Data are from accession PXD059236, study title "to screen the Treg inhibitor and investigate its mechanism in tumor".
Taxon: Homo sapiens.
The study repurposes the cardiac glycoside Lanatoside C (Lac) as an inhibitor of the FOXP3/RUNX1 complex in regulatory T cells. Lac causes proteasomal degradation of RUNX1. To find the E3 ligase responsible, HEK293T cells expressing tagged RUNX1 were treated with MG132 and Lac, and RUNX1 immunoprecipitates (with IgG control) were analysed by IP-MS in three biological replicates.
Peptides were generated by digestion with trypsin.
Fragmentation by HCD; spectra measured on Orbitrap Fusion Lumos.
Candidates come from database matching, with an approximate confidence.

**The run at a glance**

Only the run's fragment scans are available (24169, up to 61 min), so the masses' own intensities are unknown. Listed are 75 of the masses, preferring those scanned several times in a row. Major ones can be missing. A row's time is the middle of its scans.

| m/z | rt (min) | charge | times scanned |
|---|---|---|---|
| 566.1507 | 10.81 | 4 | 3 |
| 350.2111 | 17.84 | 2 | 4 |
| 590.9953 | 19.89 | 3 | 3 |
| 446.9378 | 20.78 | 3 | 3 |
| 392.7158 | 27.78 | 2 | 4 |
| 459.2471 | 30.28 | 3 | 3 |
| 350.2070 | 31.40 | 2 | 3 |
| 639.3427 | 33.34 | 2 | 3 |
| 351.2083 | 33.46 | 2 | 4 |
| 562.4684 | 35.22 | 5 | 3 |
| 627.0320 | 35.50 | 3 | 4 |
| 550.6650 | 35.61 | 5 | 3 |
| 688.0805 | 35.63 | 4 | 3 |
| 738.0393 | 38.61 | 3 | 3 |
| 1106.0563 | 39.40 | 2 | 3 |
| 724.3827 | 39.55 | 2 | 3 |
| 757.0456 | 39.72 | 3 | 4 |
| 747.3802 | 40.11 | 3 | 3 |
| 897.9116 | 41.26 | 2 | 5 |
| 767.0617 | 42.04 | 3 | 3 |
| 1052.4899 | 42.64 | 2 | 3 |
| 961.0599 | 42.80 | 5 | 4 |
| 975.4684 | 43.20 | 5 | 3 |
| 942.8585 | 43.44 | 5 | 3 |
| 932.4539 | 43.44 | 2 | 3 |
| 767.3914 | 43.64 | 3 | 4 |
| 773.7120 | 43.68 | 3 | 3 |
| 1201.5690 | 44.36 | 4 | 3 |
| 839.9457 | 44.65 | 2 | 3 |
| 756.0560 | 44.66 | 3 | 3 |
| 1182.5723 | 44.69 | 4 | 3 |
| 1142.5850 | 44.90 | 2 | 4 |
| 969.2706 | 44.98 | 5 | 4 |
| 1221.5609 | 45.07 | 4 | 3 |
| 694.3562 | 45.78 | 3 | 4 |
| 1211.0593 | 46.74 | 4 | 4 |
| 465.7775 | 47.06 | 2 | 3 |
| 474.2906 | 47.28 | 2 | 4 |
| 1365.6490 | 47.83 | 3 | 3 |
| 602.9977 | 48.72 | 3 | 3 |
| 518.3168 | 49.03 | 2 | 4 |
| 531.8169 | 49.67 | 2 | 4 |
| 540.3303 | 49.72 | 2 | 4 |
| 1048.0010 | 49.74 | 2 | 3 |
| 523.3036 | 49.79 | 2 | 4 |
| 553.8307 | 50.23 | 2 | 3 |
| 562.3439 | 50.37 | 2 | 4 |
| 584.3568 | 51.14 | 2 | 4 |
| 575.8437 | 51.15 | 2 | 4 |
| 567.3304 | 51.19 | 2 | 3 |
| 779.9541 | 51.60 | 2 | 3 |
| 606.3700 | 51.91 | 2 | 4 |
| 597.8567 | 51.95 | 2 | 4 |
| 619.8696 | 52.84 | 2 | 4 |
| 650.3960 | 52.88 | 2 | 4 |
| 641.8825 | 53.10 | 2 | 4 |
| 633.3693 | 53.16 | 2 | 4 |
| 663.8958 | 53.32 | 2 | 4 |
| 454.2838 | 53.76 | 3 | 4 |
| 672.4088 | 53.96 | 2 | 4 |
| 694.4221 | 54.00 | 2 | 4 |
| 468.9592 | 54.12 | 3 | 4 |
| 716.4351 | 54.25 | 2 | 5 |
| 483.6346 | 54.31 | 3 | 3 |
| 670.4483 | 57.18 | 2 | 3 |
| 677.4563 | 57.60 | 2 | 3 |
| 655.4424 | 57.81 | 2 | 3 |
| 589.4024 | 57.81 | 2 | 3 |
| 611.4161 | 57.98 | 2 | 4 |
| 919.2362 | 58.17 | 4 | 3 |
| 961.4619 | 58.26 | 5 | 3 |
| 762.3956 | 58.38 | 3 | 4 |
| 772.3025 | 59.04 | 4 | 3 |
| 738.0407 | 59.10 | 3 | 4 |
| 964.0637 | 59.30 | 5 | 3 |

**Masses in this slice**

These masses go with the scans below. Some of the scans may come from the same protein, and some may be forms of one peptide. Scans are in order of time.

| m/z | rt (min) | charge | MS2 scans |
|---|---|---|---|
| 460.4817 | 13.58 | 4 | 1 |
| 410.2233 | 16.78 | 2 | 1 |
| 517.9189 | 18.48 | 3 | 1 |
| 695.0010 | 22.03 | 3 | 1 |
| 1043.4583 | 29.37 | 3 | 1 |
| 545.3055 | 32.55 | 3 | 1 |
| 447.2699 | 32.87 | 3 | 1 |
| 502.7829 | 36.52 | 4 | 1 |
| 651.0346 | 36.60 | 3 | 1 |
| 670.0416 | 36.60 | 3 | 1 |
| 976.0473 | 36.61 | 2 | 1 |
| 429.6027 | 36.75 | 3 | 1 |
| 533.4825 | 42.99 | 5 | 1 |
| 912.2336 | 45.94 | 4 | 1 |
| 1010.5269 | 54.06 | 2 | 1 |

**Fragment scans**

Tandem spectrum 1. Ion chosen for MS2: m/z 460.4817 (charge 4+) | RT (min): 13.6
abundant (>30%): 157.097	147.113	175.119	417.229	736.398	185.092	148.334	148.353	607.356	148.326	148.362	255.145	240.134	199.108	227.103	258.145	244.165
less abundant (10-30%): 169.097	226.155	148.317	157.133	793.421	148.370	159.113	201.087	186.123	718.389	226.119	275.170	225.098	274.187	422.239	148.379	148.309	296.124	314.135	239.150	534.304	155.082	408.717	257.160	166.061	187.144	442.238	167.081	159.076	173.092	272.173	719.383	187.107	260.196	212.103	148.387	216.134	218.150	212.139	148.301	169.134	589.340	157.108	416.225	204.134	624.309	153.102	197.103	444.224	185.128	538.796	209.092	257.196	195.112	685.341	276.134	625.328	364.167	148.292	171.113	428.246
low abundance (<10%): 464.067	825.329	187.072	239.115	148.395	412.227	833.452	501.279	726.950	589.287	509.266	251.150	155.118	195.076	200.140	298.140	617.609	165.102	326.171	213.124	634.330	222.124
Ions assigned: nothing assigned
Top hit: no reliable match

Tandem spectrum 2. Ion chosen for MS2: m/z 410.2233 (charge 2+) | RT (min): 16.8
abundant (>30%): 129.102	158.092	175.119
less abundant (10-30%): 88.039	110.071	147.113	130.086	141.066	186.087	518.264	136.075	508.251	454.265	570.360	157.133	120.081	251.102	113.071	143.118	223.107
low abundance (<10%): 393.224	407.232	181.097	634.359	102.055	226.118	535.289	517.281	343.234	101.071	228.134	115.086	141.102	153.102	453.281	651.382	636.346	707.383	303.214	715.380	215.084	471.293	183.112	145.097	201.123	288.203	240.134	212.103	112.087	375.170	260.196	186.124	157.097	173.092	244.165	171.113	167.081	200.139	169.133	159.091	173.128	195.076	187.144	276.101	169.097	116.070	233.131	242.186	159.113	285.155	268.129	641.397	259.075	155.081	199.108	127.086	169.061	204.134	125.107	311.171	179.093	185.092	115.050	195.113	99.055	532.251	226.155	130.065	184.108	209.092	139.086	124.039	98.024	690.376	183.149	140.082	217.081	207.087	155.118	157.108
Ions assigned: y1 at 147.113, y2 at 260.196, y3 at 407.232, y4 at 535.289, y5 at 634.359, b2 at 186.087, b3 at 285.155, y1-18 at 129.102, y1-17 at 130.086, y2-18 at 242.186, y3-64 at 343.234, y4-64 at 471.293, y4-18 at 517.281, y4-17 at 518.264, y5-64 at 570.360, y6-64 at 641.397, b2-17 at 169.061, b3-17 at 268.129, a2 at 158.092, internal VQM[Oxidation] at 375.170, imm Q at 101.071
Top hit: NAVQM[Oxidation]LK
Probability: 99%

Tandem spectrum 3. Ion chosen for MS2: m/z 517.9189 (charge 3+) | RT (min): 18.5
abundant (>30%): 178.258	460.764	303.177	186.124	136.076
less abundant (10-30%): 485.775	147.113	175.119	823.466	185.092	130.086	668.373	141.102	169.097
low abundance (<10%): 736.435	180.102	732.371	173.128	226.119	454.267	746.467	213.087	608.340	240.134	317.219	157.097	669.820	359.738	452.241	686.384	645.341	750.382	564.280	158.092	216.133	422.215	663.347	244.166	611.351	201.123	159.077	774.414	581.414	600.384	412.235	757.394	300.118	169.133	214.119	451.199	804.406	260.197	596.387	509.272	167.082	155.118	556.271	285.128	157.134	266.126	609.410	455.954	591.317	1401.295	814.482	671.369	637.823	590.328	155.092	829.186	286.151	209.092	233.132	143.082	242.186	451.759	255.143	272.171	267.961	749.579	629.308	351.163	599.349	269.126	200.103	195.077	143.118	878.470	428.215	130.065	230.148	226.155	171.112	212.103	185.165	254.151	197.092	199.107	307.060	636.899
Ions assigned: y1 at 175.119, y3 at 451.199, y4 at 564.280, y5 at 663.347, y6 at 750.382, y7 at 878.470, y12^2+ at 669.820, b2 at 214.119, y1-17 at 158.092, y2-18 at 286.151, y5-64 at 599.349, y5-18 at 645.341, y6-64 at 686.384, y6-18 at 732.371, y7-64 at 814.482, y12-64^2+ at 637.823, b2-17 at 197.092, a2 at 186.124
Top hit: NVDSSGNKSVLM[Oxidation]ER
Probability: 90%

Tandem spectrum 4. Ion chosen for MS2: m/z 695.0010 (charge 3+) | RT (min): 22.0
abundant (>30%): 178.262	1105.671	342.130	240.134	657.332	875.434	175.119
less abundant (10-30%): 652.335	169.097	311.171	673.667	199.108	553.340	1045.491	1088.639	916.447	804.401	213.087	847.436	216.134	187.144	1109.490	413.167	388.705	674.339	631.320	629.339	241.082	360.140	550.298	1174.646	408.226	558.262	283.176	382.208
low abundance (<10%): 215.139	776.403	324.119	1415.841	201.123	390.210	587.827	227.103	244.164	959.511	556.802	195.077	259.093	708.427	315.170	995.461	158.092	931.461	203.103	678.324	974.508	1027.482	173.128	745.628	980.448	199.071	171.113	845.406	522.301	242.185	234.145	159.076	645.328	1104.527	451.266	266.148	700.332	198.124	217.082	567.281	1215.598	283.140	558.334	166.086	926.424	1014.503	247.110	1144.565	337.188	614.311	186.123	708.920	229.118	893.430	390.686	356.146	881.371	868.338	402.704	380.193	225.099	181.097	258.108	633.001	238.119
Ions assigned: y2 at 234.145, y6^2+ at 390.686, y8 at 980.448, y9 at 1109.490, b5 at 558.262, b6 at 657.332, b7 at 804.401, b7^2+ at 402.704, b8 at 875.434, b9 at 974.508, y2-18 at 216.134, y7-64 at 845.406, y8-64 at 916.447, y9-64 at 1045.491, y10-64 at 1144.565, y11-64 at 1215.598, b2-18 at 213.087, b13-18^2+ at 700.332, a2 at 203.103, a6 at 629.339, a7 at 776.403, p-64^3+ at 673.667
Top hit: TERGNVFAVEAENREM[Oxidation]SK
Probability: 90%

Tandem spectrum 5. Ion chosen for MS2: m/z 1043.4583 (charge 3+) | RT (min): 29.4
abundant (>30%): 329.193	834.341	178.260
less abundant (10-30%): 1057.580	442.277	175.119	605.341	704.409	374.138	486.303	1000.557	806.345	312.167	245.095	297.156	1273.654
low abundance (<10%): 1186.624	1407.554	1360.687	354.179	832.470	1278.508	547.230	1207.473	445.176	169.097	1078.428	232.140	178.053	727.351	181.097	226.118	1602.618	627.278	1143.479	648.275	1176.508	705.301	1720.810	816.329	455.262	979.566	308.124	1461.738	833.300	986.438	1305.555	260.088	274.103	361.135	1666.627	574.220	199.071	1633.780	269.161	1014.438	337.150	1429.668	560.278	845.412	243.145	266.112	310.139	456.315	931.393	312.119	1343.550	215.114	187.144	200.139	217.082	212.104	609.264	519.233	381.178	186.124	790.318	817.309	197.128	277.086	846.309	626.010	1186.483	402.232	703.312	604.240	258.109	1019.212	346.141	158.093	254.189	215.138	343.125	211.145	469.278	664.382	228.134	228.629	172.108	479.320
Ions assigned: y1 at 175.119, y2 at 232.140, y3 at 329.193, y4 at 442.277, y5 at 605.341, y6 at 704.409, y7 at 832.470, y9 at 1000.557, y10 at 1057.580, y11 at 1186.624, y12 at 1273.654, y13 at 1360.687, y14 at 1461.738, y16 at 1633.780, y17 at 1720.810, b4 at 547.230, b5 at 648.275, b6 at 705.301, b7 at 834.341, b8 at 931.393, b9 at 1078.428, b10 at 1207.473, b10^2+ at 604.240, b11 at 1278.508, b12 at 1407.554, b15 at 1666.627, b25^2+ at 1343.550, y1-17 at 158.093, y2-17 at 215.114, y3-17 at 312.167, b7-18 at 816.329, b7-17 at 817.309, b9-64 at 1014.438, b10-64 at 1143.479, a4 at 519.233, a7 at 806.345, internal PA at 169.097, internal ES-18 at 199.071, internal QV-28 at 200.139, internal LP at 211.145, internal ES at 217.082, internal GPA at 226.118, internal QV at 228.134, internal PM[Oxidation] at 245.095, internal SGD at 260.088, internal ESG at 274.103, internal M[Oxidation]E at 277.086, internal PAQ at 297.156, internal GPAQ at 354.179, internal SGDT at 361.135, internal EPM[Oxidation] at 374.138, internal PM[Oxidation]EA at 445.176, internal PM[Oxidation]EAE at 574.220
Top hit: RTC[Carbamidomethyl]ETGEPM[Oxidation]EAESGDTSSEGPAQVYLPGR as its M+1 isotope
Probability: 99%

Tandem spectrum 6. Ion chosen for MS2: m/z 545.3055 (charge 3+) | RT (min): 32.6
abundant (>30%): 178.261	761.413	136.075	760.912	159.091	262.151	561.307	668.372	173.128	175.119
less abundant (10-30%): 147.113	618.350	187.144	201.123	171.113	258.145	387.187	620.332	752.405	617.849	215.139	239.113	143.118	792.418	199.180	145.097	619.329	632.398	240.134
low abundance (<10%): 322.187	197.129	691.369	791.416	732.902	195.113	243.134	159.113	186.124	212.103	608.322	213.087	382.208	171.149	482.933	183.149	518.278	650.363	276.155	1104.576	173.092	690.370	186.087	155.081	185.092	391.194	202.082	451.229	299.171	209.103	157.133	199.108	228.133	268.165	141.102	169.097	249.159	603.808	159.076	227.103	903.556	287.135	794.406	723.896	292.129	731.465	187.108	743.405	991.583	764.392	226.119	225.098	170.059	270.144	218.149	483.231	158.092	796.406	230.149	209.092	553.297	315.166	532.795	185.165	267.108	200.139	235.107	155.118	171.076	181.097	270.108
Ions assigned: y1 at 175.119, y2 at 262.151, y3 at 391.194, y8^2+ at 532.795, y9^2+ at 561.307, y10^2+ at 617.849, y11^2+ at 668.372, y13^2+ at 760.912, b2 at 171.113, b3 at 299.171, y1-17 at 158.092, y9-17 at 1104.576, y13-17^2+ at 752.405, b4-18 at 382.208, b6-17 at 553.297, a2 at 143.118, internal GQT at 287.135, imm Y at 136.075, y10^2+ isotope at 618.350, y13^2+ isotope at 761.413
Top hit: IGQTIGYQIRLESR
Probability: 99%

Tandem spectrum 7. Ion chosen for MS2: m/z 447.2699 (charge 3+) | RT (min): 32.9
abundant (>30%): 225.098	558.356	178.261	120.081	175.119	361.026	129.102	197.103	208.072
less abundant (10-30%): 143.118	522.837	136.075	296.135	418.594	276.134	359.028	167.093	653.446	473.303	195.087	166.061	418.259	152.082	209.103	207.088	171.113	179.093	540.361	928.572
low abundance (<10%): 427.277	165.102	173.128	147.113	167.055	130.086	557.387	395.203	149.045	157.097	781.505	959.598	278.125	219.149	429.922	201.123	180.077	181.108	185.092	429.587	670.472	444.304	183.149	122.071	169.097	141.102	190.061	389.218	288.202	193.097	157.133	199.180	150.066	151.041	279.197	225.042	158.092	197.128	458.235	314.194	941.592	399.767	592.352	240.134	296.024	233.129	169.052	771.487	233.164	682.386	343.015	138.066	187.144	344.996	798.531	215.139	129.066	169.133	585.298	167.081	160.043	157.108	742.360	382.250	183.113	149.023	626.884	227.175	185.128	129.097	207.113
Ions assigned: y1 at 175.119, y3 at 444.304, y4 at 557.387, y4^2+ at 279.197, y5 at 670.472, y6 at 798.531, y6^2+ at 399.767, y7^2+ at 473.303, y8^2+ at 522.837, y9^2+ at 558.356, y10^2+ at 626.884, y10^3+ at 418.259, b2 at 225.098, b3 at 296.135, b4 at 395.203, y1-18 at 157.108, y1-17 at 158.092, y2-17 at 314.194, y3-17 at 427.277, y4-17 at 540.361, y5-17 at 653.446, y6-17 at 781.505, y7-17 at 928.572, b2-18 at 207.088, b3-18 at 278.125, a2 at 197.103, internal AV-28 at 143.118, internal AV at 171.113, internal HA-28 at 181.108, internal II-28 at 199.180, internal HA at 209.103, internal II at 227.175, internal FQ at 276.134, internal FQI at 389.218, imm F at 120.081, y10^3+ isotope at 418.594
Top hit: SHAVFQIILRR
Probability: 99%

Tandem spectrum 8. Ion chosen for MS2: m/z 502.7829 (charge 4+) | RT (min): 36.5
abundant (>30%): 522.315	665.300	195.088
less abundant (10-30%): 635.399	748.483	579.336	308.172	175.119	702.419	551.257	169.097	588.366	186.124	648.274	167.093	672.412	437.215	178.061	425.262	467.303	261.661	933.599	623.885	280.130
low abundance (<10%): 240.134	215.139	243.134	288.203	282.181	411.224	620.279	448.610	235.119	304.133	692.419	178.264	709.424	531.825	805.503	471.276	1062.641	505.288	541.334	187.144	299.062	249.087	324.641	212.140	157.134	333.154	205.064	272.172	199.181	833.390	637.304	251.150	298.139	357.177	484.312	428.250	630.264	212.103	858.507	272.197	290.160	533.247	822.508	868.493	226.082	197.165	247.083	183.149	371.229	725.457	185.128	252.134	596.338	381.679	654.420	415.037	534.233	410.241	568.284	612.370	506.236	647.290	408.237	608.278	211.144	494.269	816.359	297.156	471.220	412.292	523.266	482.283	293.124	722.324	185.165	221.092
Ions assigned: y1 at 175.119, y2 at 288.203, y3 at 425.262, y4 at 522.315, y4^2+ at 261.661, y5 at 635.399, y6 at 748.483, y7 at 933.599, y7^2+ at 467.303, y8 at 1062.641, y8^2+ at 531.825, y9^2+ at 588.366, y10^2+ at 623.885, y11^2+ at 672.412, y11^3+ at 448.610, b2 at 195.088, b3 at 308.172, b4 at 437.215, b5 at 551.257, b6 at 665.300, b6^2+ at 333.154, b7^2+ at 381.679, b8 at 833.390, y3-17 at 408.237, y4-17 at 505.288, b3-18 at 290.160, b5-18 at 533.247, b5-17 at 534.233, b6-18 at 647.290, b6-17 at 648.274, b6-17^2+ at 324.641, b8-17 at 816.359, a2 at 167.093, a5 at 523.266, a6 at 637.304, internal AL-28 at 157.134, internal PA at 169.097, internal LP-28 at 183.149, internal AL at 185.128, internal LP at 211.144, internal NP at 212.103, internal LE-28 at 215.139, internal PH at 235.119, internal LE at 243.134, internal HL at 251.150, internal PAL at 282.181, internal LEN at 357.177, internal LEK[Carbamidomethyl]-18 at 410.241, internal PALE at 411.224, internal K[Carbamidomethyl]LL at 412.292, internal LEK[Carbamidomethyl] at 428.250, internal LENN at 471.220, internal LEK[Carbamidomethyl]L at 541.334, internal PALEK[Carbamidomethyl] at 596.338, internal PALEK[Carbamidomethyl]L at 709.424
Top hit: GHLENNPALEK[Carbamidomethyl]LLPHIR
Probability: 75%

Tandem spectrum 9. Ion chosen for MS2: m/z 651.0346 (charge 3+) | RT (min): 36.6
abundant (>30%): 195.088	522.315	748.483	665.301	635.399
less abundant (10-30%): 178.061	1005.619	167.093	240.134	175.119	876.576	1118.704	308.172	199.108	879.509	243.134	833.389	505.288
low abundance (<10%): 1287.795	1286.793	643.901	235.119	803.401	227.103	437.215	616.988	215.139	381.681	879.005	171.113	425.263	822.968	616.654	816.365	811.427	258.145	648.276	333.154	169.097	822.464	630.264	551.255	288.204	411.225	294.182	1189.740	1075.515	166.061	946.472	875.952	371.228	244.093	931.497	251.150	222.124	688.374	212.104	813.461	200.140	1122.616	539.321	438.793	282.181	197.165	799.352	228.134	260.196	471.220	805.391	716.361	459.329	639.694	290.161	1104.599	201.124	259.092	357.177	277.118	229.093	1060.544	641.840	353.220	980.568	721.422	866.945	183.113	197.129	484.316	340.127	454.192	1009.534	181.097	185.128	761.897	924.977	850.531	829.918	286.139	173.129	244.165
Ions assigned: y1 at 175.119, y2 at 288.204, y3 at 425.263, y4 at 522.315, y5 at 635.399, y6 at 748.483, y7 at 876.576, y7^2+ at 438.793, y8 at 1005.619, y9 at 1118.704, y10 at 1189.740, y11 at 1286.793, y11^2+ at 643.901, y14^2+ at 822.464, y15^2+ at 879.005, b2 at 195.088, b3 at 308.172, b4 at 437.215, b5 at 551.255, b6 at 665.301, b6^2+ at 333.154, b7^2+ at 381.681, b8 at 833.389, b9 at 946.472, b10 at 1075.515, y4-17 at 505.288, y14-18^2+ at 813.461, b3-18 at 290.161, b6-17 at 648.276, b8-17 at 816.365, a2 at 167.093, a8 at 805.391, internal PA at 169.097, internal AL at 185.128, internal NP at 212.104, internal LE-28 at 215.139, internal NN at 229.093, internal PH at 235.119, internal EK-18 at 240.134, internal LE at 243.134, internal EN at 244.093, internal HL at 251.150, internal EK at 258.145, internal PAL at 282.181, internal LEK-18 at 353.220, internal LEN at 357.177, internal LEK at 371.228, internal PALE at 411.225, internal LENN at 471.220, internal LEKL at 484.316, internal PALEK at 539.321, y14^2+ isotope at 822.968, y15^2+ isotope at 879.509, y11 isotope at 1287.795
Top hit: GHLENNPALEKLLPHIR
Probability: 99%

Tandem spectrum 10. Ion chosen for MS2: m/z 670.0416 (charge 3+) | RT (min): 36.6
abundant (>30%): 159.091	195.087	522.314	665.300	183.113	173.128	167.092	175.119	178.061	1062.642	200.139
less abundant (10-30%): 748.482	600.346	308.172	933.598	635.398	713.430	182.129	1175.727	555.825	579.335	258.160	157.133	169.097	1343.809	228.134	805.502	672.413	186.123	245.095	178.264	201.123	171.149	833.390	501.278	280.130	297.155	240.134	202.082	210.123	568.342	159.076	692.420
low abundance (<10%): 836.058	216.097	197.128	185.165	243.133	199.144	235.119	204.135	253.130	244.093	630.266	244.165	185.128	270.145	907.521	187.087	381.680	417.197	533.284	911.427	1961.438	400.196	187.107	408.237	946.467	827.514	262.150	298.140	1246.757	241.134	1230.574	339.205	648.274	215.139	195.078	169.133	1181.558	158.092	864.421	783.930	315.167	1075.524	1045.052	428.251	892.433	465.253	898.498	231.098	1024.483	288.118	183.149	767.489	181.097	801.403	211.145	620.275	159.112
Compared with scan 9, the neutral mass is about 57.02 Da heavier. Recurring here: that scan's b7^2+, b8, b9, b10, y1, y4, y5 and y6. Moved by the same mass: that scan's y7 to 933.598, y8 to 1062.642, y9 to 1175.727, y10 to 1246.757, y11 to 1343.809.
Ions assigned: y1 at 175.119, y4 at 522.314, y5 at 635.398, y6 at 748.482, y7 at 933.598, y8 at 1062.642, y9 at 1175.727, y10 at 1246.757, y11 at 1343.809, y11^2+ at 672.413, y15^2+ at 907.521, b2 at 195.087, b3 at 308.172, b6 at 665.300, b7^2+ at 381.680, b8 at 833.390, b8^2+ at 417.197, b9 at 946.467, b10 at 1075.524, y1-17 at 158.092, y3-17 at 408.237, b6-17 at 648.274, a2 at 167.092, internal LEK[Carbamidomethyl] at 428.251
Top hit: GHLENNPALEK[Carbamidomethyl]LLPHIR
Probability: 70%

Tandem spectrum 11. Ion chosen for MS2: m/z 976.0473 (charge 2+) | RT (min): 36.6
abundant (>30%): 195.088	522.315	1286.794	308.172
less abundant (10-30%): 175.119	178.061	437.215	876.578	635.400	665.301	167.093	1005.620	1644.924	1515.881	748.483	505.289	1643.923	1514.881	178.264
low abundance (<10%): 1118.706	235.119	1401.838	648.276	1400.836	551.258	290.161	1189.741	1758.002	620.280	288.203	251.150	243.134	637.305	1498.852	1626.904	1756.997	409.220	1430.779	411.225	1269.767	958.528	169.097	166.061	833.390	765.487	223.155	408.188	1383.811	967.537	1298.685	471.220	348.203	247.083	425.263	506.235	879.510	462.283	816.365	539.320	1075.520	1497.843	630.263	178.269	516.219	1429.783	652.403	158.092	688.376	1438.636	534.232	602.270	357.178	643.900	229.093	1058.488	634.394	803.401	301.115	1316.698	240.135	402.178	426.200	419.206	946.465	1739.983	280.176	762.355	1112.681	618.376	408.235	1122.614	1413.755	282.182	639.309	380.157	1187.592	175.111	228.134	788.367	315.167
The same neutral mass as scan 9, at another charge and at about the same time. Shared peaks include scan 9's y5, y6, y7, y8, y9, y10, y11 and y11^2+.
Ions assigned: y1 at 175.119, y2 at 288.203, y3 at 425.263, y4 at 522.315, y5 at 635.400, y6 at 748.483, y7 at 876.578, y8 at 1005.620, y9 at 1118.706, y10 at 1189.741, y11 at 1286.794, y11^2+ at 643.900, y12 at 1400.836, y13 at 1514.881, y14 at 1643.923, y15 at 1756.997, b2 at 195.088, b3 at 308.172, b4 at 437.215, b5 at 551.258, b6 at 665.301, b7 at 762.355, b8 at 833.390, b10 at 1075.520, b12 at 1316.698, b13 at 1429.783, y1-17 at 158.092, y3-17 at 408.235, y4-17 at 505.289, y5-17 at 618.376, y11-17 at 1269.767, y12-17 at 1383.811, y13-17 at 1497.843, y14-17 at 1626.904, y15-17 at 1739.983, b3-18 at 290.161, b4-18 at 419.206, b5-17 at 534.232, b6-17 at 648.276, b8-17 at 816.365, b10-17 at 1058.488, b12-18 at 1298.685, a2 at 167.093, a3 at 280.176, a4 at 409.220, a6 at 637.305, p-17^2+ at 967.537, internal PA at 169.097, internal HL-28 at 223.155, internal NN at 229.093, internal PH at 235.119, internal LE at 243.134, internal HL at 251.150, internal PAL at 282.182, internal LPH at 348.203, internal LEN at 357.178, internal PALE at 411.225, internal LENN at 471.220, internal PALEK at 539.320, internal PALEKL at 652.403, y12 isotope at 1401.838, b13 isotope at 1430.779, y13-17 isotope at 1498.852, y13 isotope at 1515.881, y14 isotope at 1644.924, y15 isotope at 1758.002
Top hit: GHLENNPALEKLLPHIR
Probability: 99%

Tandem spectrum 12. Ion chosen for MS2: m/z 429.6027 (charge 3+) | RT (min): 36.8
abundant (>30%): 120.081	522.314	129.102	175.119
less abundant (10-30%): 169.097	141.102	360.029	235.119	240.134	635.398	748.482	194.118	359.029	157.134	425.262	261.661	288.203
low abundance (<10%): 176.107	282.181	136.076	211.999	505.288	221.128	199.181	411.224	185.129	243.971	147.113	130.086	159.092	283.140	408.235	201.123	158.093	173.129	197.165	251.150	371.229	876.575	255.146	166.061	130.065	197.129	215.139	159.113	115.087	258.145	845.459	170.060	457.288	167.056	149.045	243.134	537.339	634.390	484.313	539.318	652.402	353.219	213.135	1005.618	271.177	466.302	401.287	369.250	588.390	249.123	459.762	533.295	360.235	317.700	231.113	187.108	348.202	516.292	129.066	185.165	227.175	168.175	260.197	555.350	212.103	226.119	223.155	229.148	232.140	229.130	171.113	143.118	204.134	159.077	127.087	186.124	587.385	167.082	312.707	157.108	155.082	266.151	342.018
Relative to scan 11, this peptide measures about 664.29 Da lighter. Recurring here: scan 11's y1, y2, y3, y4, y5, y6, y7 and y8. Moved by the same mass: scan 11's b8 to 169.097 (b2 here), b10 to 411.224 (b4 here), b12 to 652.402 (b6 here).
Ions assigned: y1 at 175.119, y2 at 288.203, y3 at 425.262, y3^2+ at 213.135, y4 at 522.314, y4^2+ at 261.661, y5 at 635.398, y6 at 748.482, y7 at 876.575, y8 at 1005.618, b2 at 169.097, b3 at 282.181, b4 at 411.224, b5 at 539.318, b6 at 652.402, y1-18 at 157.108, y1-17 at 158.093, y2-17 at 271.177, y3-17 at 408.235, y4-17 at 505.288, b6-18 at 634.390, b6-18^2+ at 317.700, a2 at 141.102, internal LPH at 348.202, internal LEK-18 at 353.219, internal LEK at 371.229, internal LEKL at 484.313
Top hit: PALEKLLPHIR
Probability: 99%

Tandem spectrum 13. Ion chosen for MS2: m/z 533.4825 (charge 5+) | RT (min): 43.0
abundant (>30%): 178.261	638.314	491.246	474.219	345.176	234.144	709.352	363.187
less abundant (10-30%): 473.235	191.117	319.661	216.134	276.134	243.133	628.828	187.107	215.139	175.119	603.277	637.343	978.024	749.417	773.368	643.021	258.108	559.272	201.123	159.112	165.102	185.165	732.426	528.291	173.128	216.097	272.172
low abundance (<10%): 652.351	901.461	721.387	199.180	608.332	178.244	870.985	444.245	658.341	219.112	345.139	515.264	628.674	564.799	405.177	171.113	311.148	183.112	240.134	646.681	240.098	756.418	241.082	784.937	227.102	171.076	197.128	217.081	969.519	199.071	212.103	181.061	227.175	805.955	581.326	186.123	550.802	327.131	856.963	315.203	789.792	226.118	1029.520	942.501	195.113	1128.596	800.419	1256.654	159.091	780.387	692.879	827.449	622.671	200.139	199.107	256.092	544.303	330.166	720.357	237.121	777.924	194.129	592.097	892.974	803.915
Ions assigned: nothing assigned
Top hit: unidentified

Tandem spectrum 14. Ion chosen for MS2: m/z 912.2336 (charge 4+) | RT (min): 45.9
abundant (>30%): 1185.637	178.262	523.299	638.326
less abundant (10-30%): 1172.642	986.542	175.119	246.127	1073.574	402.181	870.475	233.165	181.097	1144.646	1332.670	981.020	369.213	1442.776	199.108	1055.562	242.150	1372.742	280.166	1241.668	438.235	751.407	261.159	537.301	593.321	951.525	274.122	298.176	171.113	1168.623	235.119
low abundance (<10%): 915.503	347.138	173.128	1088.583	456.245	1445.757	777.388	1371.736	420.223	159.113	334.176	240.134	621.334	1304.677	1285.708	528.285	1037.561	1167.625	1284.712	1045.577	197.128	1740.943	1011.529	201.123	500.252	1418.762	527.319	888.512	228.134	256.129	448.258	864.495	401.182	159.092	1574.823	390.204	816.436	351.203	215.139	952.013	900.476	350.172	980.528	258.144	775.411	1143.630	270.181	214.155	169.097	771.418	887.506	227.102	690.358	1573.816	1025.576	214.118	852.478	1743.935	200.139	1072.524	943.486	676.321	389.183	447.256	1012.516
Ions assigned: y1 at 175.119, y4 at 523.299, y5 at 638.326, y6 at 751.407, y7 at 864.495, y8 at 951.525, y9 at 1088.583, y10 at 1185.637, y10^2+ at 593.321, y11 at 1284.712, y12 at 1371.736, y13 at 1442.776, y14^2+ at 771.418, y16^2+ at 870.475, y17^2+ at 952.013, b2 at 261.159, b3 at 390.204, b7 at 816.436, b8 at 915.503, b9 at 986.542, b10 at 1073.574, b11 at 1172.642, b12 at 1332.670, b13 at 1445.757, b14 at 1573.816, b16 at 1743.935, y10-18 at 1167.625, y17-17^2+ at 943.486, b5-18 at 528.285, b10-18 at 1055.562, a2 at 233.165, a8 at 887.506, a10 at 1045.577, a11 at 1144.646, a12 at 1304.677, internal VA at 171.113, internal TV-28 at 173.128, internal PT-18 at 181.097, internal VP at 197.128, internal PT at 199.108, internal TV at 201.123, internal NV at 214.118, internal LQ-28 at 214.155, internal PH at 235.119, internal VAS-18 at 240.134, internal LQ at 242.150, internal C[Carbamidomethyl]L-28 at 246.127, internal VAS at 258.144, internal C[Carbamidomethyl]L at 274.122, internal PTV-18 at 280.166, internal PTV at 298.176, internal IGY at 334.176, internal SVC[Carbamidomethyl] at 347.138, internal PTVA at 369.213, internal C[Carbamidomethyl]LQ at 402.181, internal PTVAS at 456.245, y11 isotope at 1285.708, y12 isotope at 1372.742, b14 isotope at 1574.823
Top hit: FLEGVRNVASVC[Carbamidomethyl]LQIGYPTVASVPHSIIN[Deamidated]GYKR
Probability: 99%

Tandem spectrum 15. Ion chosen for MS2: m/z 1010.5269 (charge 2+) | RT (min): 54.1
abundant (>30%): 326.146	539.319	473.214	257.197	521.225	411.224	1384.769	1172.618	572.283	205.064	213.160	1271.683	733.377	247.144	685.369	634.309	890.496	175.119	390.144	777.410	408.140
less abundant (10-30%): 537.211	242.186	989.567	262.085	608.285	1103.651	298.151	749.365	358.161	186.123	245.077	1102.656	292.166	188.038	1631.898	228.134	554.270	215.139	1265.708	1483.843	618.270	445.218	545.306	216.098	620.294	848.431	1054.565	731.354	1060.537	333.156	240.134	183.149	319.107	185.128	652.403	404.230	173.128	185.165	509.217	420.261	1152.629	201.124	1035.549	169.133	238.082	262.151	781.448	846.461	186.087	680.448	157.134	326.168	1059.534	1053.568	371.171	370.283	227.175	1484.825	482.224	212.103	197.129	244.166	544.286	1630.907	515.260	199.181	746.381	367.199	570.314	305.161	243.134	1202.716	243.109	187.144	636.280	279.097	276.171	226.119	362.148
Ions assigned: y3 at 411.224, y4 at 539.319, y5 at 652.403, y6 at 781.448, y8 at 1059.534, y9 at 1172.618, y10 at 1271.683, y11 at 1384.769, y12 at 1483.843, y13 at 1630.907, b2 at 205.064, b3 at 262.085, b4 at 319.107, b5 at 390.144, b6 at 537.211, b7 at 636.280, b8 at 749.365, b9 at 848.431, b5-64 at 326.146, b6-64 at 473.214, b7-64 at 572.283, b7-18 at 618.270, b8-64 at 685.369, b8-18 at 731.354, a5 at 362.148, a6 at 509.217, a7 at 608.285, internal GGA at 186.087, internal GGAF at 333.156, internal DEI at 358.161, internal IKK at 370.283, internal YDE at 408.140, internal KKY at 420.261, internal LYDE at 521.225, y8 isotope at 1060.537, y13 isotope at 1631.898
Top hit: GM[Oxidation]GGAFVLVLYDEIKKYT
Probability: 99%

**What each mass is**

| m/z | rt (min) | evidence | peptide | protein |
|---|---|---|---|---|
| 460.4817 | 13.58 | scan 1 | unassigned | - |
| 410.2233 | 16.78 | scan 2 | NAVQM[Oxidation]LK | YTHDC2 |
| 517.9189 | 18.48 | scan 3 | NVDSSGNKSVLM[Oxidation]ER | SAFB |
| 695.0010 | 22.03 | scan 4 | TERGNVFAVEAENREM[Oxidation]SK | YTHDC2 |
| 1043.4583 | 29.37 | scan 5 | RTC[Carbamidomethyl]ETGEPM[Oxidation]EAESGDTSSEGPAQVYLPGR as its M+1 isotope | GRWD1 |
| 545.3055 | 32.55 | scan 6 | IGQTIGYQIRLESR | YTHDC2 |
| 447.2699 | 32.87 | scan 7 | SHAVFQIILRR | KIF2A |
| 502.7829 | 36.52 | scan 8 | GHLENNPALEK[Carbamidomethyl]LLPHIR (uncertain) | RPLP0, if the peptide is right |
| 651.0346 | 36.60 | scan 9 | GHLENNPALEKLLPHIR | RPLP0 |
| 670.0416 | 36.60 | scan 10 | GHLENNPALEK[Carbamidomethyl]LLPHIR (uncertain) | RPLP0, if the peptide is right |
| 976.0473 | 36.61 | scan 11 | GHLENNPALEKLLPHIR | RPLP0 |
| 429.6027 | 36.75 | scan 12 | PALEKLLPHIR | RPLP0 |
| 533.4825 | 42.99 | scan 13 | unassigned | - |
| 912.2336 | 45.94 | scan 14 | FLEGVRNVASVC[Carbamidomethyl]LQIGYPTVASVPHSIIN[Deamidated]GYKR | RPLP0 |
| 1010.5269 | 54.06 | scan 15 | GM[Oxidation]GGAFVLVLYDEIKKYT | SLC25A5 |

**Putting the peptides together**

- Scans 2, 4 and 6: 3 peptides of 3'-5' RNA helicase YTHDC2 (YTHDC2, Q9H6S0). These scans cover residues 148-165, 268-281 and 808-814 of its 1430 residues.
- Scans 9, 11, 12 and 14: 3 peptides of Large ribosomal subunit protein uL10 (RPLP0, P05388). These scans cover residues 67-83 and 215-247 of its 317 residues. Scans 8 and 10 may belong here too.